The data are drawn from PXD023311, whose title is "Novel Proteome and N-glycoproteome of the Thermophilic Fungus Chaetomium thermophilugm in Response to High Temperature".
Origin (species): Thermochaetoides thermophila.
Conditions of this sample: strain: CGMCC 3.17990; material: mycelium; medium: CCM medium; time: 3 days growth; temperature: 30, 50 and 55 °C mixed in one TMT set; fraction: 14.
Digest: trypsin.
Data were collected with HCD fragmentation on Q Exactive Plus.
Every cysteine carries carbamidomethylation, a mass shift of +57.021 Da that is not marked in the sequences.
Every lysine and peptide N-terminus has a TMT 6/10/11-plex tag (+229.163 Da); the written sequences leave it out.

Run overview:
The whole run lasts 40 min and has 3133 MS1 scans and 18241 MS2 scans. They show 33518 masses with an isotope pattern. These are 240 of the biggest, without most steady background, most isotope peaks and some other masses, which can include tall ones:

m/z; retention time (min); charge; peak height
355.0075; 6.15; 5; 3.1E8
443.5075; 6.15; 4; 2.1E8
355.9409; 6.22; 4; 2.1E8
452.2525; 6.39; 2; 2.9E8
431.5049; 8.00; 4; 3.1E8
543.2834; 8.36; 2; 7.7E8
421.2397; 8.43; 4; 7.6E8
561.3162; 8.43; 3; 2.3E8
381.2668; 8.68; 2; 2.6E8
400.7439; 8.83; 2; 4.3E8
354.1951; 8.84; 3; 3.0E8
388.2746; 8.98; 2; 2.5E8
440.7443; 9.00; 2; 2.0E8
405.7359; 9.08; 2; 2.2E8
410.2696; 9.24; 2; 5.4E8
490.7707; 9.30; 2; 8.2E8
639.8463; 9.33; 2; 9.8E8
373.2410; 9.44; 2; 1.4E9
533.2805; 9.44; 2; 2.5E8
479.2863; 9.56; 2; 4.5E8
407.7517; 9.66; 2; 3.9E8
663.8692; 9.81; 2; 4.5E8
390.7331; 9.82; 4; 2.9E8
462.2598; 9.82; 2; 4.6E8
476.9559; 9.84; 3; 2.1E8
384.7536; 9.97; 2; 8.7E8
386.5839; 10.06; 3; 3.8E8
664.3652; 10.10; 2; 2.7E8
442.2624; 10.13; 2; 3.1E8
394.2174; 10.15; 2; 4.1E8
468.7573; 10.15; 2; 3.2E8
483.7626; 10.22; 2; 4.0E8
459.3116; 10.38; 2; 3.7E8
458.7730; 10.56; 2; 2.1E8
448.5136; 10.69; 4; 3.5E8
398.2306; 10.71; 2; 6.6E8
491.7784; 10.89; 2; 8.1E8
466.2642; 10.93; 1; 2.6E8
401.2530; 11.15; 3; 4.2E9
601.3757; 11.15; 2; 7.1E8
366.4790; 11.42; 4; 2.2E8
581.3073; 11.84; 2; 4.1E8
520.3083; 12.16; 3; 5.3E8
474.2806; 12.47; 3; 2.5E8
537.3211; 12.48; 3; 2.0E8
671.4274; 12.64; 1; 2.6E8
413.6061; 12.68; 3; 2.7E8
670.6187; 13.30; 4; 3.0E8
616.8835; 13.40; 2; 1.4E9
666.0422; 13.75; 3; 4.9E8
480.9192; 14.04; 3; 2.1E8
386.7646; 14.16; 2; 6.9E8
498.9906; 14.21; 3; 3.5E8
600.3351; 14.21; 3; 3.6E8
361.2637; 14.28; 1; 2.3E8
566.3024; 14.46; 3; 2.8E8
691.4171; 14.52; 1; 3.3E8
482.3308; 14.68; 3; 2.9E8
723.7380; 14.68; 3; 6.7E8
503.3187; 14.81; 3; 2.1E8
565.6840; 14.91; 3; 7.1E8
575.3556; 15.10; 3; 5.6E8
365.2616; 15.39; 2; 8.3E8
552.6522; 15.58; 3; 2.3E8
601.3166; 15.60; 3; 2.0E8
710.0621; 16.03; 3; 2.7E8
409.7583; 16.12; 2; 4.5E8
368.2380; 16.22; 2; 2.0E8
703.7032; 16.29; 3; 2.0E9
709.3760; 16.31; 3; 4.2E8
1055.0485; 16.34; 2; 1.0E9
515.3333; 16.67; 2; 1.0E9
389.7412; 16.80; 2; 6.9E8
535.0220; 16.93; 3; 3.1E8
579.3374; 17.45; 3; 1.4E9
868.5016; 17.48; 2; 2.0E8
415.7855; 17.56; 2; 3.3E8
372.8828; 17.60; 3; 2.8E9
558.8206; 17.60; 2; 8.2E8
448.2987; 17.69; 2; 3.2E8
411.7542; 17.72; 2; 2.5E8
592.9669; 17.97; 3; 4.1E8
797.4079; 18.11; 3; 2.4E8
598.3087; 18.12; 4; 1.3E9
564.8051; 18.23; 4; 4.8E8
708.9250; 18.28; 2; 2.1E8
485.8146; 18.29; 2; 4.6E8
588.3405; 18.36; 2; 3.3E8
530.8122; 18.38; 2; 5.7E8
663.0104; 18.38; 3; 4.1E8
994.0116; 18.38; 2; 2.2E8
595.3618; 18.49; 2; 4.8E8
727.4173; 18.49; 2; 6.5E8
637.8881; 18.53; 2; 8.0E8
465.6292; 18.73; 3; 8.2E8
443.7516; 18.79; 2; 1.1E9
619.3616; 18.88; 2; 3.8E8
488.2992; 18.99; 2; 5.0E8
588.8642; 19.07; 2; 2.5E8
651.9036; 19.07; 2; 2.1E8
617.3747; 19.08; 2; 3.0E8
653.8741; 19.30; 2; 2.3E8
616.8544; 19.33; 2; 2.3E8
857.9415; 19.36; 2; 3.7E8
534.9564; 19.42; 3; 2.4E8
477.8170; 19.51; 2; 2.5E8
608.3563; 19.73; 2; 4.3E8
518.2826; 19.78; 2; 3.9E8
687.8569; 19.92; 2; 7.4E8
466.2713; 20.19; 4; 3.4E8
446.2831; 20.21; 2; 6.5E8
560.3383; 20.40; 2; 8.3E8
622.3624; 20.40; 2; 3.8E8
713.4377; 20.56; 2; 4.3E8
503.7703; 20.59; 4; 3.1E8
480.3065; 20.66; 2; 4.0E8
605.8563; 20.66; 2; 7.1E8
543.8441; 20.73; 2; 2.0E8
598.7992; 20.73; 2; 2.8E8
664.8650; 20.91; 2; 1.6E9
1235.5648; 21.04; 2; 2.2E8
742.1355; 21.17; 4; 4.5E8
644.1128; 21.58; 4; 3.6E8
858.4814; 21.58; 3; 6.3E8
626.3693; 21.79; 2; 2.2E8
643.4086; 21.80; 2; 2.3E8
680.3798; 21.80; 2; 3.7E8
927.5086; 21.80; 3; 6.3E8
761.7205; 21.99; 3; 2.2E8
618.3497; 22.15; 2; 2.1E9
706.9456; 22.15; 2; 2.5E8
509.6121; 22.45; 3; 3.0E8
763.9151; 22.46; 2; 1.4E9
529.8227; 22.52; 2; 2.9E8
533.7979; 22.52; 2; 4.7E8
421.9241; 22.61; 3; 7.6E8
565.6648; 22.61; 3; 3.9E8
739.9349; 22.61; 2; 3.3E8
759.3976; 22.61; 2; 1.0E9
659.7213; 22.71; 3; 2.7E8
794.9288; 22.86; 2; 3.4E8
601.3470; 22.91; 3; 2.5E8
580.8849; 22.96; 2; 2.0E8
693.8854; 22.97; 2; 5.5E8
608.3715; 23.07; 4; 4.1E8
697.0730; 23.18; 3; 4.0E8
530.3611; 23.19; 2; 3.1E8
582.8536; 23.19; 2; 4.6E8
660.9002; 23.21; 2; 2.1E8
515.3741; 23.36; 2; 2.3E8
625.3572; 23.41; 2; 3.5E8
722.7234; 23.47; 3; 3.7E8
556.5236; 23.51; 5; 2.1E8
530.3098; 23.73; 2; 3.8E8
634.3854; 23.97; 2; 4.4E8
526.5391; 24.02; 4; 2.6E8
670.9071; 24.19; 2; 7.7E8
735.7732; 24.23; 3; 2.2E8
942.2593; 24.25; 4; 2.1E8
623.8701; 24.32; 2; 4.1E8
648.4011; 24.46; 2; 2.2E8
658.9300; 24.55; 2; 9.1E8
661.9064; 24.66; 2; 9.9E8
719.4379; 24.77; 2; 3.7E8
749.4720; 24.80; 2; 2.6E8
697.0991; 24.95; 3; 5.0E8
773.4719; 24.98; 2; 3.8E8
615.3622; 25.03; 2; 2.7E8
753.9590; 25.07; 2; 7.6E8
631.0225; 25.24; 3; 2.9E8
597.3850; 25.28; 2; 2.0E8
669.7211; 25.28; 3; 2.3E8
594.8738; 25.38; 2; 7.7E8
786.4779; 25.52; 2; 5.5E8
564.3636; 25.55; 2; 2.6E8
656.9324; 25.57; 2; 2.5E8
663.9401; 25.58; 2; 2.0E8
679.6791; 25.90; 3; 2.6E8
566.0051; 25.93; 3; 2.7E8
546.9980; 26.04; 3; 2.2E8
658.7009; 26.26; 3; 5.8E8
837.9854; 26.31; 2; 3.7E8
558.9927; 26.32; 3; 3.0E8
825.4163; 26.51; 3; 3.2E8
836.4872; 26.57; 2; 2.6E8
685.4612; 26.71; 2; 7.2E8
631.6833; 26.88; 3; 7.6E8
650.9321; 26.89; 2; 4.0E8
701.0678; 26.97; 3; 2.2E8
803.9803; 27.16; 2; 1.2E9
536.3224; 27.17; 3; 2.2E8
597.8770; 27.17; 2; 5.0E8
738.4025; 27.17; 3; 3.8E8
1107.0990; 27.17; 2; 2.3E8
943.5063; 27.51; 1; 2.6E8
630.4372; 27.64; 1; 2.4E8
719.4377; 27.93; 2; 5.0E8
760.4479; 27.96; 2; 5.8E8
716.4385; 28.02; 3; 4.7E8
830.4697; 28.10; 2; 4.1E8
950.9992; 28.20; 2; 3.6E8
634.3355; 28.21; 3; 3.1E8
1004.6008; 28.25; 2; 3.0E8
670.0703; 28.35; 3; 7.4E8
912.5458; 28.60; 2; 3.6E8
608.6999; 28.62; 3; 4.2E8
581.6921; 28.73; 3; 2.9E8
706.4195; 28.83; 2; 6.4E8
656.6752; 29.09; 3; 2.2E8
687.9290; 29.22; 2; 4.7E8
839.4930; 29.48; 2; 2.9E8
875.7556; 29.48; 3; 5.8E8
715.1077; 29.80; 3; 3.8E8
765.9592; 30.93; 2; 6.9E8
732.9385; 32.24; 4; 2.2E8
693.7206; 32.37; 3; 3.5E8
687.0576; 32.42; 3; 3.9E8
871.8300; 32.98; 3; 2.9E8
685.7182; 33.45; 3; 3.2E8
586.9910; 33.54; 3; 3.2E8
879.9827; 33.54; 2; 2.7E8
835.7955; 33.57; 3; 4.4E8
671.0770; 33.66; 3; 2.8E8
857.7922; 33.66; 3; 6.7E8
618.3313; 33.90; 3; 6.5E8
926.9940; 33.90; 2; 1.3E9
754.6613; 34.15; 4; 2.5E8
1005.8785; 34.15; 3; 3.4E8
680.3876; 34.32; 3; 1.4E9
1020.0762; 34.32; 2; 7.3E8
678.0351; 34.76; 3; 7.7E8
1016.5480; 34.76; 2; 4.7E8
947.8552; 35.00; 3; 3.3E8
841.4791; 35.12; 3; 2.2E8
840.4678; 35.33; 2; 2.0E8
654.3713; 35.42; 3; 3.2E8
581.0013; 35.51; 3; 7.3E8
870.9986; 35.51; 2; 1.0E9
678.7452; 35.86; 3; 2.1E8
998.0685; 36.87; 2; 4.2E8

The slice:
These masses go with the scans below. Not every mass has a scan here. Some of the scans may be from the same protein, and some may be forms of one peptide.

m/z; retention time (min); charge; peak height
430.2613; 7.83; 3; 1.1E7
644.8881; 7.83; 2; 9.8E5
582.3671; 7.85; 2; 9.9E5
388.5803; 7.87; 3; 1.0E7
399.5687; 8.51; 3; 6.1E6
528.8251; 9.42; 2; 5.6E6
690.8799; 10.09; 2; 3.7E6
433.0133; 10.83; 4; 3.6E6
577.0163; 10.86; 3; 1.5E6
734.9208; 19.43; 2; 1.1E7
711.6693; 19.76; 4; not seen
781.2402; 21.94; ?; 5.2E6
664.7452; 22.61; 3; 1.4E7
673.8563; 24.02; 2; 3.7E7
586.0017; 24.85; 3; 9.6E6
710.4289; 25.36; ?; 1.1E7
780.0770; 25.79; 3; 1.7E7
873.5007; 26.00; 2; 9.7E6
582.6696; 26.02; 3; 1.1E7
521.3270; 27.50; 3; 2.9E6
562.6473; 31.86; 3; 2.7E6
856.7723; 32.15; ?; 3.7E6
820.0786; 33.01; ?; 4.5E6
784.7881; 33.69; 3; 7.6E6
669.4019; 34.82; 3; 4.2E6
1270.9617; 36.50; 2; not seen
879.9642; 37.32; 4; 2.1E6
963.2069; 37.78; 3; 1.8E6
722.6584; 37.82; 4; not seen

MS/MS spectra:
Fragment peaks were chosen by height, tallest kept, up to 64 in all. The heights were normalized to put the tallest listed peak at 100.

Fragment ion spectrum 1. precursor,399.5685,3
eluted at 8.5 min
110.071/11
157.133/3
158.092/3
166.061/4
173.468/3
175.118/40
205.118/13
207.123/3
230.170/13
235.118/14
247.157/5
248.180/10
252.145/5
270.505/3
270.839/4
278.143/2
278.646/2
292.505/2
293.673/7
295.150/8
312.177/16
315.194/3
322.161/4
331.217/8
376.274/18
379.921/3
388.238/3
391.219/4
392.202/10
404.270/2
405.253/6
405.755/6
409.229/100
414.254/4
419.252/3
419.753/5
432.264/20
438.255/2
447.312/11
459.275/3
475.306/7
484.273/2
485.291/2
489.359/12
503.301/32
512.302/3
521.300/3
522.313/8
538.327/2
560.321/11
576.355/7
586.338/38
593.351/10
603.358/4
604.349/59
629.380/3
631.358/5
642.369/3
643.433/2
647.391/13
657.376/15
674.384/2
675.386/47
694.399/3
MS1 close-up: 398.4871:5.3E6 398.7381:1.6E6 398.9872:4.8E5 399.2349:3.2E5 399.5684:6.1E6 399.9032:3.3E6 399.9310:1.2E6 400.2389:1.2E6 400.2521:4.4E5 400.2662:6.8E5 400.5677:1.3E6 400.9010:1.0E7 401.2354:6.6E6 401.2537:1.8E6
Peak labels: y1 = 175.12 | y2 = 312.18 | y3 = 409.23 | y3^2 = 205.12 | y4 = 522.31 | y5 = 593.35 | y6 = 694.40 | b1 = 331.22 | b2 = 432.26 | b3 = 503.30 | b4 = 604.35 | b5 = 675.39 | y1-NH3 = 158.09 | y2-NH3 = 295.15 | y3-H2O = 391.22 | y3-NH3 = 392.20 | b2-H2O = 414.25 | b3-H2O = 485.29 | b4-H2O = 586.34 | b5-H2O = 657.38 | a2 = 404.27 | a3 = 475.31 | a4 = 576.36 | a5 = 647.39 | int(PH-CO) = 207.12 | int(PH) = 235.12 | imm(H) = 110.07 | intact tag = 230.17
Proposed peptide: TTATAIPHR
Probability: 99%
From: Alpha-1,4 glucan phosphorylase (CTHT_0039120, G0S3W5, Chaetomium thermophilum)

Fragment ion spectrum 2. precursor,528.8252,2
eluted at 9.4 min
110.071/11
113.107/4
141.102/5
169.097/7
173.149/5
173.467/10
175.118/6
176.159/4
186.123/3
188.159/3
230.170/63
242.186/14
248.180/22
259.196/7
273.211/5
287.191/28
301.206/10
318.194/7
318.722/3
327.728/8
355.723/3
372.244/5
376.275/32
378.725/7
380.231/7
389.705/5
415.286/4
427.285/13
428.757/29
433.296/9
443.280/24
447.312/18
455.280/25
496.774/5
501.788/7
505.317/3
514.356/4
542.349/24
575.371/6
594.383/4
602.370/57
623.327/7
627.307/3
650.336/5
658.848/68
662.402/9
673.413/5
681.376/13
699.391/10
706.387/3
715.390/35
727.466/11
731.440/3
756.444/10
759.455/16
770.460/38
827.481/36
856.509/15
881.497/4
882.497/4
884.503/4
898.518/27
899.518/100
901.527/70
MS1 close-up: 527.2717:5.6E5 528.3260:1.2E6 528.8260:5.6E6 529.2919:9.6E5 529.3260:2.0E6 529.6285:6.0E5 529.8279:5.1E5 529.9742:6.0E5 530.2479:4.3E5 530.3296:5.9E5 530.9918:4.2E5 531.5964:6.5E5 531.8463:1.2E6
Peak labels: y1 = 175.12 | y5 = 602.37 | y6 = 673.41 | y7 = 770.46 | b1 = 287.19 | b3 = 455.28 | a1 = 259.20 | a3 = 427.29 | intact tag = 230.17
Proposed peptide: GPALRTGR
Probability: 30%
From: G-patch domain-containing protein (CTHT_0020180, G0S394, Chaetomium thermophilum), if the peptide is right

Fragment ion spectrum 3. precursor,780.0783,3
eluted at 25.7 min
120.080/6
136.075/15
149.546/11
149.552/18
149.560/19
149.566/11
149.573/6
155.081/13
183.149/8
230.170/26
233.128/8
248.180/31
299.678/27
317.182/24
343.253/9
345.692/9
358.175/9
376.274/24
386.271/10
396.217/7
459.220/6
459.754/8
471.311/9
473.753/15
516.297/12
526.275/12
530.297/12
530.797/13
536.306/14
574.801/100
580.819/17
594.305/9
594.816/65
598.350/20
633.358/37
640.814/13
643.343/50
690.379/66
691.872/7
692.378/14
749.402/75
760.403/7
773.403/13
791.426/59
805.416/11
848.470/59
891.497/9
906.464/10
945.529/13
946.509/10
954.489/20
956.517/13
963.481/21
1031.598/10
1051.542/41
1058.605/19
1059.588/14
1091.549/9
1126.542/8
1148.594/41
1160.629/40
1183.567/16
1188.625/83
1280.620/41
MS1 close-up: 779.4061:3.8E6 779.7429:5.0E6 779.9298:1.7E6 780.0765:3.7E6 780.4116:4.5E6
Peak labels: y7 = 805.42 | y8 = 906.46 | y9 = 963.48 | y10 = 1126.54 | y11 = 1183.57 | y12 = 1280.62 | y12^2 = 640.81 | b3 = 471.31 | b5 = 749.40 | b6 = 848.47 | b7 = 945.53 | b8 = 1058.61 | imm(Y) = 136.08 | intact tag = 230.17
Proposed peptide: AVAYDVPIPGYGTSTTNNLR
Probability: 99%
From: Alpha-1,4 glucan phosphorylase (CTHT_0039120, G0S3W5, Chaetomium thermophilum)

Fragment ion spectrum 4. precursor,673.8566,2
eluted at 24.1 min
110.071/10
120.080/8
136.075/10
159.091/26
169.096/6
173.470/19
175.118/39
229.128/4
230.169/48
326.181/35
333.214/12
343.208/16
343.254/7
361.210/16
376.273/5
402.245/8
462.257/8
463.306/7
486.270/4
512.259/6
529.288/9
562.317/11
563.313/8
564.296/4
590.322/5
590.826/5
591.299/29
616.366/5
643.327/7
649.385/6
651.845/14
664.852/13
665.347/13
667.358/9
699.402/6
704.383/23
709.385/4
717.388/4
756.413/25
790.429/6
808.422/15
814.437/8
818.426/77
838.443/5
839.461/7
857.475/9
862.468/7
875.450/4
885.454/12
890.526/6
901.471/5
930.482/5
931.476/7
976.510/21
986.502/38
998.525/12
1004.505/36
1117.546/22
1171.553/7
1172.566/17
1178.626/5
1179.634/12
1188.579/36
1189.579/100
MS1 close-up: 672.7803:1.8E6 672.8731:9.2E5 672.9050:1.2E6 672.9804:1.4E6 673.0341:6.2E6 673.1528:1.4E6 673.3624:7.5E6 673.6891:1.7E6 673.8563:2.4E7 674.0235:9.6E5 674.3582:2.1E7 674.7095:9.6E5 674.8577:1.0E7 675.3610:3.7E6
Peak labels: y1 = 175.12 | y3 = 343.21 | y4 = 529.29 | y5 = 643.33 | y6 = 756.41 | y7 = 885.45 | y8 = 986.50 | b1 = 361.21 | b2 = 462.26 | b3 = 591.30 | b4 = 704.38 | b5 = 818.43 | b6 = 1004.51 | y2-NH3 = 229.13 | y3-NH3 = 326.18 | y4-NH3 = 512.26 | a1 = 333.21 | a5 = 790.43 | a6 = 976.51 | parent-H2O^2 = 664.85 | parent-NH3^2 = 665.35 | int(PA) = 169.10 | imm(W) = 159.09 | intact tag = 230.17
Proposed peptide: MTELNWPAR
Probability: 99%
From: Trehalose synthase-like protein (CTHT_0019540, G0S338, Chaetomium thermophilum)

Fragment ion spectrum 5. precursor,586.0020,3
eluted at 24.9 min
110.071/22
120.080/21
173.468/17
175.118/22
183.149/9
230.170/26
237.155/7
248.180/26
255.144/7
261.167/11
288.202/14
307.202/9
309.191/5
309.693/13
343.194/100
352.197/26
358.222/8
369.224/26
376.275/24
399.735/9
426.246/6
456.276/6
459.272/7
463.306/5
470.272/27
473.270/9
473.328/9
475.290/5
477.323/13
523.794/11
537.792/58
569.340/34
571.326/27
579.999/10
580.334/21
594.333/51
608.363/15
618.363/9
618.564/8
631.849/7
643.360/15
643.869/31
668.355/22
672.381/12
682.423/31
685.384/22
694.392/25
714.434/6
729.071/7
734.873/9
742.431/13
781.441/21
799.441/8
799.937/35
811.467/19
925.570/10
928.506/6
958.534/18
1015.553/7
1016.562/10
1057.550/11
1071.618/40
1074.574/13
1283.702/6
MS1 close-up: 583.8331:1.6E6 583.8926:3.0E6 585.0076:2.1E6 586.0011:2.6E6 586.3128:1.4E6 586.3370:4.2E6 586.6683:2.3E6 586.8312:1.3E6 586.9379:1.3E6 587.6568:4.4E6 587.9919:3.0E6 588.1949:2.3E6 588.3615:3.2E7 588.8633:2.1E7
Peak labels: y1 = 175.12 | y3 = 369.22 | y4 = 470.27 | y5 = 569.34 | y6 = 682.42 | y7 = 811.47 | y8 = 958.53 | y9 = 1071.62 | y11 = 1283.70 | b2^2 = 237.16 | b4 = 685.38 | b4^2 = 343.19 | b5^2 = 399.74 | b6^2 = 473.27 | b7 = 1074.57 | b7^2 = 537.79 | b8^2 = 594.33 | b9^2 = 643.87 | b10^2 = 694.39 | y2-NH3 = 255.14 | y3-NH3 = 352.20 | b2-NH3 = 456.28 | b4-NH3 = 668.36 | b5-NH3 = 781.44 | b6-NH3 = 928.51 | b7-NH3 = 1057.55 | parent-H2O^3 = 580.00 | imm(F) = 120.08 | intact tag = 230.17
Proposed peptide: SRPDLFEIVTPPR
Probability: 99%
From: Aromatic-L-amino-acid decarboxylase-like protein (CTHT_0032830, G0S5G0, Chaetomium thermophilum)

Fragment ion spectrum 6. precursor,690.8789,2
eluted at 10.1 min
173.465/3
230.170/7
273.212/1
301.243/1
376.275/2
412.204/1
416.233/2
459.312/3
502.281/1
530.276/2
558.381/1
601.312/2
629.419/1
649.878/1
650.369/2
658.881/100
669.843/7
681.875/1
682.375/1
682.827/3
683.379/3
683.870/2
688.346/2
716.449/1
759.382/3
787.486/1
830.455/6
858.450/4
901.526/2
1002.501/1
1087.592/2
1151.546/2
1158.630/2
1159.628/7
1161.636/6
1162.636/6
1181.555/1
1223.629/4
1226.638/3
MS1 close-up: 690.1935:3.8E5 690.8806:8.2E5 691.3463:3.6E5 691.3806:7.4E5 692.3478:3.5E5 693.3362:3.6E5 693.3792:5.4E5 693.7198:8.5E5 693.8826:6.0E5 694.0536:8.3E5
Peak labels: y1 = 376.28 | b2 = 416.23 | b3 = 530.28 | b4 = 601.31 | b5 = 688.35 | b6 = 759.38 | b7 = 858.45 | y2-CH4SO = 459.31 | y3-CH4SO = 558.38 | y4-CH4SO = 629.42 | y5-CH4SO = 716.45 | y6-CH4SO = 787.49 | y7-CH4SO = 901.53 | a3 = 502.28 | a7 = 830.46 | parent-CH4SO^2 = 658.88 | parent-H2O^2 = 681.88 | intact tag = 230.17 | parent-H2O^2+i = 682.38
Proposed peptide: GENASAVM(ox)K
Probability: 90%
From: asparagine--tRNA ligase (CTHT_0069950, G0SHG6, Chaetomium thermophilum)

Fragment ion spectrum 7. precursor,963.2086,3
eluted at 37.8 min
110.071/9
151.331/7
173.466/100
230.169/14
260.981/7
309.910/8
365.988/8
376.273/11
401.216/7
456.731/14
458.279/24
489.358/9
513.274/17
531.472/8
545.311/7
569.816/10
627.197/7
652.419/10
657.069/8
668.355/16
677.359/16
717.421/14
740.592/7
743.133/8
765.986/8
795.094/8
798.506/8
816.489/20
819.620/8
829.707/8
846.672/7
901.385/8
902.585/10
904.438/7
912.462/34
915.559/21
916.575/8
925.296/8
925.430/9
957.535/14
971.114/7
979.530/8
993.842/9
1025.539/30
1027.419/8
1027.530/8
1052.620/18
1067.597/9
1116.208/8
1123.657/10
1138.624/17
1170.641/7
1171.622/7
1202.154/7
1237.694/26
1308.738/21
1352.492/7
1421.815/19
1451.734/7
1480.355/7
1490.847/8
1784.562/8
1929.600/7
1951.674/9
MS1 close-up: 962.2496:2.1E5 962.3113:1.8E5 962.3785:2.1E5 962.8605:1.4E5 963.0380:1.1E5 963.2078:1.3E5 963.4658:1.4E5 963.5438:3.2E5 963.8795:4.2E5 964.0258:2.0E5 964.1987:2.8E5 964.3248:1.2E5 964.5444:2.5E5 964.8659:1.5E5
Peak labels: y6 = 717.42 | y7 = 816.49 | y8 = 915.56 | y9 = 1052.62 | y10 = 1123.66 | y11 = 1237.69 | y12 = 1308.74 | y13 = 1421.82 | b2 = 458.28 | b6 = 912.46 | b7 = 1025.54 | b8 = 1138.62 | parent-NH3^3 = 957.54 | imm(H) = 110.07 | intact tag = 230.17
Proposed peptide: LDPNDQLINTLLANAHVVLQLSTR
Probability: 99%
From: Trehalose synthase-like protein (CTHT_0019540, G0S338, Chaetomium thermophilum)

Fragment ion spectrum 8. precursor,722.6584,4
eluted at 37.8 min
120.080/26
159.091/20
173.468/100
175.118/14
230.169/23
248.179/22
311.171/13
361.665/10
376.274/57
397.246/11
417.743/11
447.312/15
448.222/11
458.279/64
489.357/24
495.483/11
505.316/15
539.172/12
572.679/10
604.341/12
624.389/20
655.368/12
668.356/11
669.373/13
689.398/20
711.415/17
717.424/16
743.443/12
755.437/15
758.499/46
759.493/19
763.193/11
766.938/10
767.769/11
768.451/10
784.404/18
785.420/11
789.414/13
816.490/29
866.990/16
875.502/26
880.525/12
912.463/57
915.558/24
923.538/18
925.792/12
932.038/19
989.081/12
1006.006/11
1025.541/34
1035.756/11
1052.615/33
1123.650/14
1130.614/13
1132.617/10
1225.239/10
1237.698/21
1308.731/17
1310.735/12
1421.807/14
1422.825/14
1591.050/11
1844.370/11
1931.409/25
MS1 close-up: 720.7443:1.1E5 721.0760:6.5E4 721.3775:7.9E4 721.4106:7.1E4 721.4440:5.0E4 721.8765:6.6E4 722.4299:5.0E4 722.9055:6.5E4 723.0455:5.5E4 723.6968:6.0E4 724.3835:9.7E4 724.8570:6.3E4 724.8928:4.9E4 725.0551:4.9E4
Same neutral mass as scan 7, in a different charge state and at about the same time. Shared peaks include that scan's y6, y7, y8, y9, y10, y11, y12 and y13.
Peak labels: y1 = 175.12 | y5 = 604.34 | y6 = 717.42 | y7 = 816.49 | y8 = 915.56 | y9 = 1052.62 | y10 = 1123.65 | y11 = 1237.70 | y12 = 1308.73 | y13 = 1421.81 | y13^2 = 711.42 | y16^2 = 875.50 | y17^2 = 932.04 | b2 = 458.28 | b4 = 669.37 | b5 = 784.40 | b6 = 912.46 | b7 = 1025.54 | y16-NH3^2 = 866.99 | y17-NH3^2 = 923.54 | intact tag = 230.17
Proposed peptide: LDPNDQLINTLLANAHVVLQLSTR
Probability: 99%
From: Trehalose synthase-like protein (CTHT_0019540, G0S338, Chaetomium thermophilum)

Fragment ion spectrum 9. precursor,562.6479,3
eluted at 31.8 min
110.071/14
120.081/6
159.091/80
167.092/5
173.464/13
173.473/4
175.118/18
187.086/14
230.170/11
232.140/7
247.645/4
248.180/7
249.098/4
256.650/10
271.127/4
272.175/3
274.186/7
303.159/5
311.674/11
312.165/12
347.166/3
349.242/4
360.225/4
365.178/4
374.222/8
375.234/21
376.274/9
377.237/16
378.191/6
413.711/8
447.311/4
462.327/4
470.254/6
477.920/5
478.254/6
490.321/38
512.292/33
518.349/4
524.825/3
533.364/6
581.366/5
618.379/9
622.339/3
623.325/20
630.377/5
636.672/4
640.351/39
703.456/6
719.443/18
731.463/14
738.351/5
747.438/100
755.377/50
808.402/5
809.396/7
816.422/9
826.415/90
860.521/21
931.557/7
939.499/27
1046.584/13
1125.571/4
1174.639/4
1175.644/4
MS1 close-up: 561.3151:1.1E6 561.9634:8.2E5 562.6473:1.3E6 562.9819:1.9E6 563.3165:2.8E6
Peak labels: y1 = 175.12 | y2 = 274.19 | y3 = 375.23 | y4 = 512.29 | y4^2 = 256.65 | y5 = 640.35 | y6 = 755.38 | y6^2 = 378.19 | y7 = 826.42 | y7^2 = 413.71 | y8 = 939.50 | y8^2 = 470.25 | y9 = 1125.57 | b1 = 377.24 | b2 = 490.32 | b4 = 747.44 | b5 = 860.52 | b6 = 931.56 | b7 = 1046.58 | b8 = 1174.64 | y4-H2O^2 = 247.65 | y5-H2O = 622.34 | y5-NH3 = 623.33 | y5-H2O^2 = 311.67 | y5-NH3^2 = 312.17 | y6-NH3 = 738.35 | y7-H2O = 808.40 | a1 = 349.24 | a2 = 462.33 | a3 = 533.36 | a4 = 719.44 | imm(H) = 110.07 | imm(F) = 120.08 | imm(W) = 159.09 | intact tag = 230.17 | b8+i = 1175.64
Proposed peptide: FLAWLAN(deam)QHTVR
Probability: 99%
From: asparagine--tRNA ligase (CTHT_0069950, G0SHG6, Chaetomium thermophilum)

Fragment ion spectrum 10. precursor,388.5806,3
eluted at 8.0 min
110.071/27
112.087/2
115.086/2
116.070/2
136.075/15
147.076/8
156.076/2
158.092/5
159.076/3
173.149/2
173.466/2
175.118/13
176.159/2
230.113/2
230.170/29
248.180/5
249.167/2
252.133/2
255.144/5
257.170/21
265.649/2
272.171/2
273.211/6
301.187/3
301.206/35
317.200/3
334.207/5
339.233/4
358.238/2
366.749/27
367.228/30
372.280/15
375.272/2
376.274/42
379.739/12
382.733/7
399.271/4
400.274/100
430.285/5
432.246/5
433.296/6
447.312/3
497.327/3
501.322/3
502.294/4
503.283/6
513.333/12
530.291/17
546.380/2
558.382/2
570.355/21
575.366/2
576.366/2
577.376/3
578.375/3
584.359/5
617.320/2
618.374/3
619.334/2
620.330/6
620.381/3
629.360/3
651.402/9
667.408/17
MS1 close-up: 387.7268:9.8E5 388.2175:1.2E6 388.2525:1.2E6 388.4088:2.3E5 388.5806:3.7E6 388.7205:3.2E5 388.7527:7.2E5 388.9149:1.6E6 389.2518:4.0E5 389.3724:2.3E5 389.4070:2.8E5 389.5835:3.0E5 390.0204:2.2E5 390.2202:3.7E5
Peak labels: y1 = 376.27 | y2 = 513.33 | y2^2 = 257.17 | y3 = 570.36 | y4 = 667.41 | y4^2 = 334.21 | y5^2 = 382.73 | b1 = 301.21 | b2 = 400.27 | b3 = 497.33 | b5 = 651.40 | b4-H2O = 576.37 | a1 = 273.21 | a2 = 372.28 | int(PPG) = 252.13 | imm(H) = 110.07 | intact tag = 230.17
Proposed peptide: AVPPGHK
Probability: 99%
From: asparagine--tRNA ligase (CTHT_0069950, G0SHG6, Chaetomium thermophilum)

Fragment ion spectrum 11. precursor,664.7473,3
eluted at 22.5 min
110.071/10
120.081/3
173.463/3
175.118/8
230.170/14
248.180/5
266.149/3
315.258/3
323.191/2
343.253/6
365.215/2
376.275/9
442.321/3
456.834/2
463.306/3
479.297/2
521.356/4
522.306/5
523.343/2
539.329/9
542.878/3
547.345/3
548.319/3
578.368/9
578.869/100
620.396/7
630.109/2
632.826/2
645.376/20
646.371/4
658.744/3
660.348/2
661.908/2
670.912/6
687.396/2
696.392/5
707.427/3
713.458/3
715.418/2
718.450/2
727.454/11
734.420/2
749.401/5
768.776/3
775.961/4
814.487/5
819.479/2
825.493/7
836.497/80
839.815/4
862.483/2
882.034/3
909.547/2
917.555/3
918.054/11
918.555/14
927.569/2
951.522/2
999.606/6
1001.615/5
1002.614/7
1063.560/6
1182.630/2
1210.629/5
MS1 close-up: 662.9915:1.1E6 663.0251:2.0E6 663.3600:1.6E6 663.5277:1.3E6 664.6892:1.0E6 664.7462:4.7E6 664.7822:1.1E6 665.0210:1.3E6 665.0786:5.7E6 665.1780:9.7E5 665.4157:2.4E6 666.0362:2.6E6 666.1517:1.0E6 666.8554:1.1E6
Peak labels: y1 = 175.12 | y5 = 539.33 | y8 = 836.50 | y9 = 951.52 | y12^2 = 775.96 | y13^2 = 825.49 | b1 = 343.25 | b2 = 442.32 | b4^2 = 456.83 | b5^2 = 521.36 | b6^2 = 578.87 | b8^2 = 670.91 | b9^2 = 727.45 | y5-NH3 = 522.31 | b8-H2O^2 = 661.91 | b9-H2O^2 = 718.45 | a1 = 315.26 | parent-H2O^3 = 658.74 | int(PPA) = 266.15 | int(PPAV) = 365.22 | int(LKED) = 715.42 | intact tag = 230.17
Proposed peptide: IVLKEDPSLPPAVR
Probability: 99%
From: asparagine--tRNA ligase (CTHT_0069950, G0SHG6, Chaetomium thermophilum)

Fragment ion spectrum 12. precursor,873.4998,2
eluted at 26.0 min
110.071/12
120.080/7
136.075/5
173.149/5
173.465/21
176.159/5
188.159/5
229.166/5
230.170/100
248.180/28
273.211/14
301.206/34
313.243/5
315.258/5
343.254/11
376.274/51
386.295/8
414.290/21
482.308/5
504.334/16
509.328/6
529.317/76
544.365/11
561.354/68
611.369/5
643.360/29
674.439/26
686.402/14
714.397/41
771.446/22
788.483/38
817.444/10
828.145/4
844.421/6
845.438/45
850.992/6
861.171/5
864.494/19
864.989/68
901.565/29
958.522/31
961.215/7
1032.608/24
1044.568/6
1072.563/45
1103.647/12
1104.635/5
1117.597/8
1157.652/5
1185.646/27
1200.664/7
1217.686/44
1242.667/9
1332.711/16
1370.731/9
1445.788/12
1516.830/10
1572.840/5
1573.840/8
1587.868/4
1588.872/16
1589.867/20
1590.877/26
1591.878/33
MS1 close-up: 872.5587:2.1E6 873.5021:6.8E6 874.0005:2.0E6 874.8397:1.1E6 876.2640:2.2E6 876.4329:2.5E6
Peak labels: y1 = 376.27 | y2 = 504.33 | y3 = 561.35 | y4 = 674.44 | y5 = 788.48 | y6 = 901.57 | y7 = 1032.61 | y8 = 1103.65 | y9 = 1217.69 | y10 = 1332.71 | y11 = 1445.79 | b1 = 301.21 | b2 = 414.29 | b3 = 529.32 | b4 = 643.36 | b5 = 714.40 | b6 = 845.44 | b7 = 958.52 | b8 = 1072.56 | b9 = 1185.65 | b10 = 1242.67 | b11 = 1370.73 | y9-NH3 = 1200.66 | a1 = 273.21 | a2 = 386.30 | a5 = 686.40 | a6 = 817.44 | a8 = 1044.57 | a9 = 1157.65 | parent-H2O^2 = 864.49 | parent-NH3^2 = 864.99 | intact tag = 230.17
Proposed peptide: ALDNAMLNIGQK
Probability: 99%
From: Alpha-1,4 glucan phosphorylase (CTHT_0039120, G0S3W5, Chaetomium thermophilum)

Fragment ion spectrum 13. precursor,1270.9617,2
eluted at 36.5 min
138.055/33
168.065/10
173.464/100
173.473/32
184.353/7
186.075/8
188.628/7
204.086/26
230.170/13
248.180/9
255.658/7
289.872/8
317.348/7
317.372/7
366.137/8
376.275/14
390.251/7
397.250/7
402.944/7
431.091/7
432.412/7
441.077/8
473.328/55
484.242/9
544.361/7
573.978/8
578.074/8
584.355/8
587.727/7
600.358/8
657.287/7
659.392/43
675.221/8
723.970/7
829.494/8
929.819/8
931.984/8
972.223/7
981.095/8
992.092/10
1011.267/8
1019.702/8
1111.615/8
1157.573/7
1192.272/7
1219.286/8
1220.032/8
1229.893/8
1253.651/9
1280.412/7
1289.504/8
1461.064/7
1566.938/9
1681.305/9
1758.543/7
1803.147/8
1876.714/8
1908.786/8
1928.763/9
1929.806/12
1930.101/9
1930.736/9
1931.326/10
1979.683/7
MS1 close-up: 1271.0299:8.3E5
Peak labels: no ion series assigned
Proposed peptide: no confident match

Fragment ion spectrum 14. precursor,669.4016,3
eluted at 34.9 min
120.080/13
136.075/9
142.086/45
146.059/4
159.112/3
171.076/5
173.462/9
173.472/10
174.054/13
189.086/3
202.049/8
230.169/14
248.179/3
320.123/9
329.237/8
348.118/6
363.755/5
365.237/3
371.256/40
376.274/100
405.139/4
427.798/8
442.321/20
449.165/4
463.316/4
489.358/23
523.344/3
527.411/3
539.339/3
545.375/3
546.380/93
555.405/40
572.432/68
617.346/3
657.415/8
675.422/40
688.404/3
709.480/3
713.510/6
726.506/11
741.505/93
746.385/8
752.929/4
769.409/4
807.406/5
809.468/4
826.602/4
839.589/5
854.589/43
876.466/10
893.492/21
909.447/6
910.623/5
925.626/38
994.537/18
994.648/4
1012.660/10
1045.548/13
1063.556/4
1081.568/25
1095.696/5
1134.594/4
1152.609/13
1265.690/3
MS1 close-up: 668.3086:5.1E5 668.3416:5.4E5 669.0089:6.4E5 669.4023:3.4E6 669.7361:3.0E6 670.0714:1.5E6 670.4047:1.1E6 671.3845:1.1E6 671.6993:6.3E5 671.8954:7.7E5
Peak labels: no ion series assigned
Proposed peptide: no confident match

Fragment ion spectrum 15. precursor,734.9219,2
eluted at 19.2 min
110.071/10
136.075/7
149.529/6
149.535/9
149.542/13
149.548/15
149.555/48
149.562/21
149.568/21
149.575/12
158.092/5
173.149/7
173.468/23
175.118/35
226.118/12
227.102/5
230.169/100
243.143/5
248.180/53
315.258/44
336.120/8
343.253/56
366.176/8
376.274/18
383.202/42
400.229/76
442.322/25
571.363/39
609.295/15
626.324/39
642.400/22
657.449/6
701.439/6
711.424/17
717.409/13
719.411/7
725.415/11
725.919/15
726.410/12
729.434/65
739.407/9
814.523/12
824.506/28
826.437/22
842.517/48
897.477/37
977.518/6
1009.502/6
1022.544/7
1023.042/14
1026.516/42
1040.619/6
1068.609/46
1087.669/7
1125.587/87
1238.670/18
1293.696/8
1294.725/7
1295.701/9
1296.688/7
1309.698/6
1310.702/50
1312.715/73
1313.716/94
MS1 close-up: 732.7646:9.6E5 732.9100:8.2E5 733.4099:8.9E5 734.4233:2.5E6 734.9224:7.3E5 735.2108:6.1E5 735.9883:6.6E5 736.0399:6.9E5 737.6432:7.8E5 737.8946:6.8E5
Peak labels: y1 = 175.12 | y3 = 400.23 | y5 = 626.32 | y6 = 739.41 | y7 = 826.44 | y8 = 897.48 | y9 = 1026.52 | y10 = 1125.59 | b1 = 343.25 | b2 = 442.32 | b3 = 571.36 | b4 = 642.40 | b5 = 729.43 | b6 = 842.52 | b8 = 1068.61 | y1-NH3 = 158.09 | y3-NH3 = 383.20 | y5-NH3 = 609.30 | b5-H2O = 711.42 | b6-H2O = 824.51 | a1 = 315.26 | a5 = 701.44 | a6 = 814.52 | a8 = 1040.62 | parent-H2O^2 = 725.42 | int(PQ) = 226.12 | int(PE) = 227.10 | intact tag = 230.17 | parent-H2O^2+i = 725.92
Proposed peptide: IVEASIPEPQR via the M+1 peak
Probability: 99%
From: Alpha-1,4 glucan phosphorylase (CTHT_0039120, G0S3W5, Chaetomium thermophilum)

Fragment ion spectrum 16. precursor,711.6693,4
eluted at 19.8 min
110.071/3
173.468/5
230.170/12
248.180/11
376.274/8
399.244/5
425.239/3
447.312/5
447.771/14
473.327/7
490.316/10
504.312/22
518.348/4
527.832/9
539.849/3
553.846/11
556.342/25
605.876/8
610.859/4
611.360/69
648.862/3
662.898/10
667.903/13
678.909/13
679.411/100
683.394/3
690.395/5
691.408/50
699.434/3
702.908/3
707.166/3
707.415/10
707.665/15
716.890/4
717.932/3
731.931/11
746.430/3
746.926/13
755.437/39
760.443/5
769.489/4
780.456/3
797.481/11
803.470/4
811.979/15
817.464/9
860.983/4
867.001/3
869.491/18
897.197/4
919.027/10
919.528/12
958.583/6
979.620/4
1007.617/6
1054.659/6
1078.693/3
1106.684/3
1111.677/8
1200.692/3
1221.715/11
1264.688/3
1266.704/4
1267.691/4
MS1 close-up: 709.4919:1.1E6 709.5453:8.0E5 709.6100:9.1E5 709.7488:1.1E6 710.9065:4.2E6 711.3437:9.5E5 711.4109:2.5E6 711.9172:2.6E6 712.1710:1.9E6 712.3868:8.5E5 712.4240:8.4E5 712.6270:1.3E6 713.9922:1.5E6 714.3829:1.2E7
Peak labels: y1 = 376.27 | y2 = 473.33 | y8 = 1054.66 | y8^2 = 527.83 | y9 = 1111.68 | y9^2 = 556.34 | y10^2 = 605.88 | y11^2 = 662.90 | y12^2 = 691.41 | y13^2 = 755.44 | y14^2 = 811.98 | y15^2 = 869.49 | y16^2 = 919.03 | b6 = 797.48 | b6^2 = 399.24 | b7^2 = 447.77 | b8 = 1007.62 | b8^2 = 504.31 | b9 = 1106.68 | b9^2 = 553.85 | b10 = 1221.72 | b10^2 = 611.36 | b11^2 = 667.90 | b12^2 = 731.93 | b13^2 = 760.44 | b14^2 = 817.46 | b15^2 = 867.00 | y4-NH3 = 699.43 | y13-H2O^2 = 746.43 | y13-NH3^2 = 746.93 | y14-NH3^2 = 803.47 | y15-NH3^2 = 860.98 | b6-NH3 = 780.46 | a6 = 769.49 | a8 = 979.62 | a9 = 1078.69 | parent-H2O^4 = 707.17 | parent-NH3^4 = 707.42 | int(PIVD) = 425.24 | intact tag = 230.17 | parent-NH3^4+i = 707.67 | y16^2+i = 919.53
Proposed peptide: RPSVGAPIVDIQGNVGPAGISRPK
Probability: 99%
From: Alpha-1,4 glucan phosphorylase (CTHT_0039120, G0S3W5, Chaetomium thermophilum)

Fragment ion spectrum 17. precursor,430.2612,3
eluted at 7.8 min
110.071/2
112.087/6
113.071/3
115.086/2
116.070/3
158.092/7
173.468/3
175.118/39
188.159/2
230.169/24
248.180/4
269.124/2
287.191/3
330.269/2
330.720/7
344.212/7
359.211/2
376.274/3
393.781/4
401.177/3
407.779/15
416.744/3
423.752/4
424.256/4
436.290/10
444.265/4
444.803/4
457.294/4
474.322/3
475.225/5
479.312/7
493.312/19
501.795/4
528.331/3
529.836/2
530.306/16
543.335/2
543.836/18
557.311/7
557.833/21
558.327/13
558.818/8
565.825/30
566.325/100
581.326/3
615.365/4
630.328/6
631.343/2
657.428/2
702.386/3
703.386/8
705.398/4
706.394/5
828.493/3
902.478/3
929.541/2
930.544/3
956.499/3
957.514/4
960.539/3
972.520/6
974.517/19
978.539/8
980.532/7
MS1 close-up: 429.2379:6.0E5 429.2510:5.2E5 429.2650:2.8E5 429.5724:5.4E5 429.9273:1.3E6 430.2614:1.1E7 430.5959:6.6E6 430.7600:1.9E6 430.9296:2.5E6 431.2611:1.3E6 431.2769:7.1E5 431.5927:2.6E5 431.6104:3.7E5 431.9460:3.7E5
Peak labels: y1 = 175.12 | y4 = 475.23 | y5^2 = 416.74 | y7^2 = 501.80 | b1 = 287.19 | b2 = 344.21 | b3 = 457.29 | b4^2 = 407.78 | b5^2 = 436.29 | b6^2 = 493.31 | b7^2 = 557.83 | y1-NH3 = 158.09 | y3-NH3 = 401.18 | parent-H2O^3 = 424.26 | imm(R-NH3) = 112.09 | intact tag = 230.17
Proposed peptide: GGLKGNER
Probability: 99%
From: Trehalose synthase-like protein (CTHT_0019540, G0S338, Chaetomium thermophilum)

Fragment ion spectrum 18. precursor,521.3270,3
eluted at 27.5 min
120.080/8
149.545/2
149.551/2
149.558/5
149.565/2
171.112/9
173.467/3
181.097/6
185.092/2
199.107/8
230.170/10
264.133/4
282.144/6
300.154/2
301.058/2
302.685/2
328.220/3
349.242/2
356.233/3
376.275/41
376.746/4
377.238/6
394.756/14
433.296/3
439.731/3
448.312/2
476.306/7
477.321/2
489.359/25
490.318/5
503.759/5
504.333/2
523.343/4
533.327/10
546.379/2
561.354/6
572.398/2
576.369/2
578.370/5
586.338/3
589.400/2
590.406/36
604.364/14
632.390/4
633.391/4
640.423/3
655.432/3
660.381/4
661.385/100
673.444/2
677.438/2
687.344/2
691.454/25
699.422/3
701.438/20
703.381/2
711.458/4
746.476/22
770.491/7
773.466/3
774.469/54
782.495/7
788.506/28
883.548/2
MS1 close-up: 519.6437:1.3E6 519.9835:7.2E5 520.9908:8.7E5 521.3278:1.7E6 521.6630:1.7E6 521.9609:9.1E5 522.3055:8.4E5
Peak labels: y1 = 376.28 | y2 = 489.36 | y3 = 590.41 | y4 = 691.45 | y5 = 788.51 | y5^2 = 394.76 | b1 = 377.24 | b2 = 476.31 | b3 = 533.33 | b4 = 604.36 | b5 = 661.39 | b6 = 774.47 | y3-H2O = 572.40 | y4-H2O = 673.44 | y5-H2O = 770.49 | a1 = 349.24 | a2 = 448.31 | a4 = 576.37 | a5 = 633.39 | a6 = 746.48 | int(GL) = 171.11 | int(PT-H2O) = 181.10 | int(PT) = 199.11 | int(PTT-H2O) = 282.14 | int(PTT) = 300.15 | imm(F) = 120.08 | intact tag = 230.17
Proposed peptide: FVGAGLPTTLK
Probability: 99%
From: Trehalose synthase-like protein (CTHT_0019540, G0S338, Chaetomium thermophilum)

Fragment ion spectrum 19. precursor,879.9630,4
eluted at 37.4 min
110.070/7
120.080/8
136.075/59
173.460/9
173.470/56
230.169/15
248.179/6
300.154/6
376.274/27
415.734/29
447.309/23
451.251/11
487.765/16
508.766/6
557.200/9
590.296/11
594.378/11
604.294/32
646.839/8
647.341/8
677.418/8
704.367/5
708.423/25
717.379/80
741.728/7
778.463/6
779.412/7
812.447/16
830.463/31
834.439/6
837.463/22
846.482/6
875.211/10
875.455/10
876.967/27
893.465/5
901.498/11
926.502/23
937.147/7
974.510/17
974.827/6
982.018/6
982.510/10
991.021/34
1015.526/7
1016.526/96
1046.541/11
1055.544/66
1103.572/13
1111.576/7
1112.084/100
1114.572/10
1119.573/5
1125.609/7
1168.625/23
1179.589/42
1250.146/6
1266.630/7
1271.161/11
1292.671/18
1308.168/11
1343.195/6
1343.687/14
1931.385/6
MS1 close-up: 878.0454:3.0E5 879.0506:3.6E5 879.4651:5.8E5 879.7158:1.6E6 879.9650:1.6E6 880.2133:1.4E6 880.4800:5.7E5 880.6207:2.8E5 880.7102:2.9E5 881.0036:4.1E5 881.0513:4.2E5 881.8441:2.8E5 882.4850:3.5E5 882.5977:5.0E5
Peak labels: y1 = 376.27 | y2 = 447.31 | y3 = 594.38 | y4 = 708.42 | y5 = 837.46 | y6^2 = 487.77 | y7 = 1103.57 | y8 = 1266.63 | y9^2 = 812.45 | y10^2 = 876.97 | y11^2 = 926.50 | y12^2 = 991.02 | y13^2 = 1055.54 | y14^2 = 1112.08 | y14^3 = 741.73 | y15^2 = 1168.63 | y18^2 = 1343.20 | b4 = 604.29 | b5 = 717.38 | b6 = 830.46 | b7 = 901.50 | b8 = 1016.53 | b9 = 1179.59 | b10 = 1292.67 | b18^2 = 1271.16 | b19^3 = 893.47 | y12-H2O^2 = 982.02 | y12-NH3^2 = 982.51 | y13-H2O^2 = 1046.54 | parent-NH3^4 = 875.21 | int(ADL) = 300.15 | int(EKYE) = 779.41 | imm(H) = 110.07 | imm(F) = 120.08 | imm(Y) = 136.08 | intact tag = 230.17 | parent-NH3^4+i = 875.46 | y18^2+i = 1343.69
Proposed peptide: MGADLIADYIIEEVEKYEHENFAK via the M+2 peak
Probability: 99%
From: Trehalose synthase-like protein (CTHT_0019540, G0S338, Chaetomium thermophilum)

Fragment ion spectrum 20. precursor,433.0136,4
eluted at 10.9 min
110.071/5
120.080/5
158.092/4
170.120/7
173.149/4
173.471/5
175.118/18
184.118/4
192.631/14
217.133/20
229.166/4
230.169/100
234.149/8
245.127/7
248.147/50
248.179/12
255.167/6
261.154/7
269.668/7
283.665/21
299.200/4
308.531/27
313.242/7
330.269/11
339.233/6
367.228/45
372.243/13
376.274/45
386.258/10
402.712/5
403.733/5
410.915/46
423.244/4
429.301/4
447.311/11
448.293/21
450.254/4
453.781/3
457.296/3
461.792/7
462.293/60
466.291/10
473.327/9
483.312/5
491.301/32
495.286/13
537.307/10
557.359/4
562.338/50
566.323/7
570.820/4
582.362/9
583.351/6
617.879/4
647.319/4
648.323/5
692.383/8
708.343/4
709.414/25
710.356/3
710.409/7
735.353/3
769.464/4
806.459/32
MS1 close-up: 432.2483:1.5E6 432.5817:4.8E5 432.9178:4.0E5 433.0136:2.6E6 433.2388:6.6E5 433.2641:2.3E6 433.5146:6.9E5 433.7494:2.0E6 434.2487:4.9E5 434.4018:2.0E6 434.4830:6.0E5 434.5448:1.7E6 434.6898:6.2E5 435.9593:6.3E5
Peak labels: y1 = 376.27 | y2 = 491.30 | y3 = 562.34 | y5 = 806.46 | y5^2 = 403.73 | y6^2 = 582.36 | y7^2 = 617.88 | b1 = 367.23 | b1^2 = 184.12 | b2 = 495.29 | b2^2 = 248.15 | b3 = 566.32 | b3^2 = 283.67 | b4^2 = 462.29 | b4^3 = 308.53 | y4-NH3 = 692.38 | b4-NH3^2 = 453.78 | a1 = 339.23 | int(PF-CO) = 217.13 | int(PF) = 245.13 | int(AK) = 429.30 | int(QAK) = 557.36 | imm(H) = 110.07 | imm(F) = 120.08 | intact tag = 230.17
Proposed peptide: HQAKPFADK
Probability: 99%
From: Alpha-1,4 glucan phosphorylase (CTHT_0039120, G0S3W5, Chaetomium thermophilum)

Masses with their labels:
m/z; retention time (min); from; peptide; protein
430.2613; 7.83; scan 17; GGLKGNER; Trehalose synthase-like protein (G0S338)
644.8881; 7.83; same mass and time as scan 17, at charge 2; GGLKGNER; Trehalose synthase-like protein (G0S338)
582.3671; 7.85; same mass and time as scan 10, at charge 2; AVPPGHK; asparagine--tRNA ligase (G0SHG6)
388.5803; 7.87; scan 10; AVPPGHK; asparagine--tRNA ligase (G0SHG6)
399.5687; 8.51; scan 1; TTATAIPHR; Alpha-1,4 glucan phosphorylase (G0S3W5)
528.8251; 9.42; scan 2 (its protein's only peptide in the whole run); GPALRTGR (only a guess); G-patch domain-containing protein (G0S394), if the peptide is right (rests on one peptide)
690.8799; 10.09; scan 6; GENASAVM(ox)K; asparagine--tRNA ligase (G0SHG6)
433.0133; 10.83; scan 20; HQAKPFADK; Alpha-1,4 glucan phosphorylase (G0S3W5)
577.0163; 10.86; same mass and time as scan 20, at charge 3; HQAKPFADK; Alpha-1,4 glucan phosphorylase (G0S3W5)
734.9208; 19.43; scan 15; IVEASIPEPQR via the M+1 peak; Alpha-1,4 glucan phosphorylase (G0S3W5)
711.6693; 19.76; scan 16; RPSVGAPIVDIQGNVGPAGISRPK; Alpha-1,4 glucan phosphorylase (G0S3W5)
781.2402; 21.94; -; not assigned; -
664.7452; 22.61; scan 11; IVLKEDPSLPPAVR; asparagine--tRNA ligase (G0SHG6)
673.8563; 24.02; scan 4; MTELNWPAR; Trehalose synthase-like protein (G0S338)
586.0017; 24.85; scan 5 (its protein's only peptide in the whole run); SRPDLFEIVTPPR; Aromatic-L-amino-acid decarboxylase-like protein (G0S5G0) (rests on one peptide)
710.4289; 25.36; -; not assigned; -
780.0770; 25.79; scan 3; AVAYDVPIPGYGTSTTNNLR; Alpha-1,4 glucan phosphorylase (G0S3W5)
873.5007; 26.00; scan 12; ALDNAMLNIGQK; Alpha-1,4 glucan phosphorylase (G0S3W5)
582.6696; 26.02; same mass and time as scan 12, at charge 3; ALDNAMLNIGQK; Alpha-1,4 glucan phosphorylase (G0S3W5)
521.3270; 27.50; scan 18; FVGAGLPTTLK; Trehalose synthase-like protein (G0S338)
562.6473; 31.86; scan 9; FLAWLAN(deam)QHTVR; asparagine--tRNA ligase (G0SHG6)
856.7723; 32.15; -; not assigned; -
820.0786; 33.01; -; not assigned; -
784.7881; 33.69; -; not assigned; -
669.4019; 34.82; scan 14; not assigned; -
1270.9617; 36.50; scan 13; not assigned; -
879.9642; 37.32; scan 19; MGADLIADYIIEEVEKYEHENFAK via the M+2 peak; Trehalose synthase-like protein (G0S338)
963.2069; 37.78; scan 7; LDPNDQLINTLLANAHVVLQLSTR; Trehalose synthase-like protein (G0S338)
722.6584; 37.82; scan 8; LDPNDQLINTLLANAHVVLQLSTR; Trehalose synthase-like protein (G0S338)

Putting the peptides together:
- Scans 1, 3, 12, 15, 16 and 20: 6 peptides of Alpha-1,4 glucan phosphorylase (CTHT_0039120, G0S3W5, Chaetomium thermophilum). These scans cover residues 2-10, 13-36, 51-61, 67-75, 145-156 and 278-297 of its 885 residues.
- Scans 4, 7, 8, 17, 18 and 19: 5 peptides of Trehalose synthase-like protein (CTHT_0019540, G0S338, Chaetomium thermophilum). These scans cover residues 398-432, 759-767, 847-870 and 972-979 of its 1039 residues.
- Scans 6, 9, 10 and 11: 4 peptides of asparagine--tRNA ligase (CTHT_0069950, G0SHG6, Chaetomium thermophilum). These scans cover residues 126-139, 219-225, 275-283 and 562-573 of its 587 residues.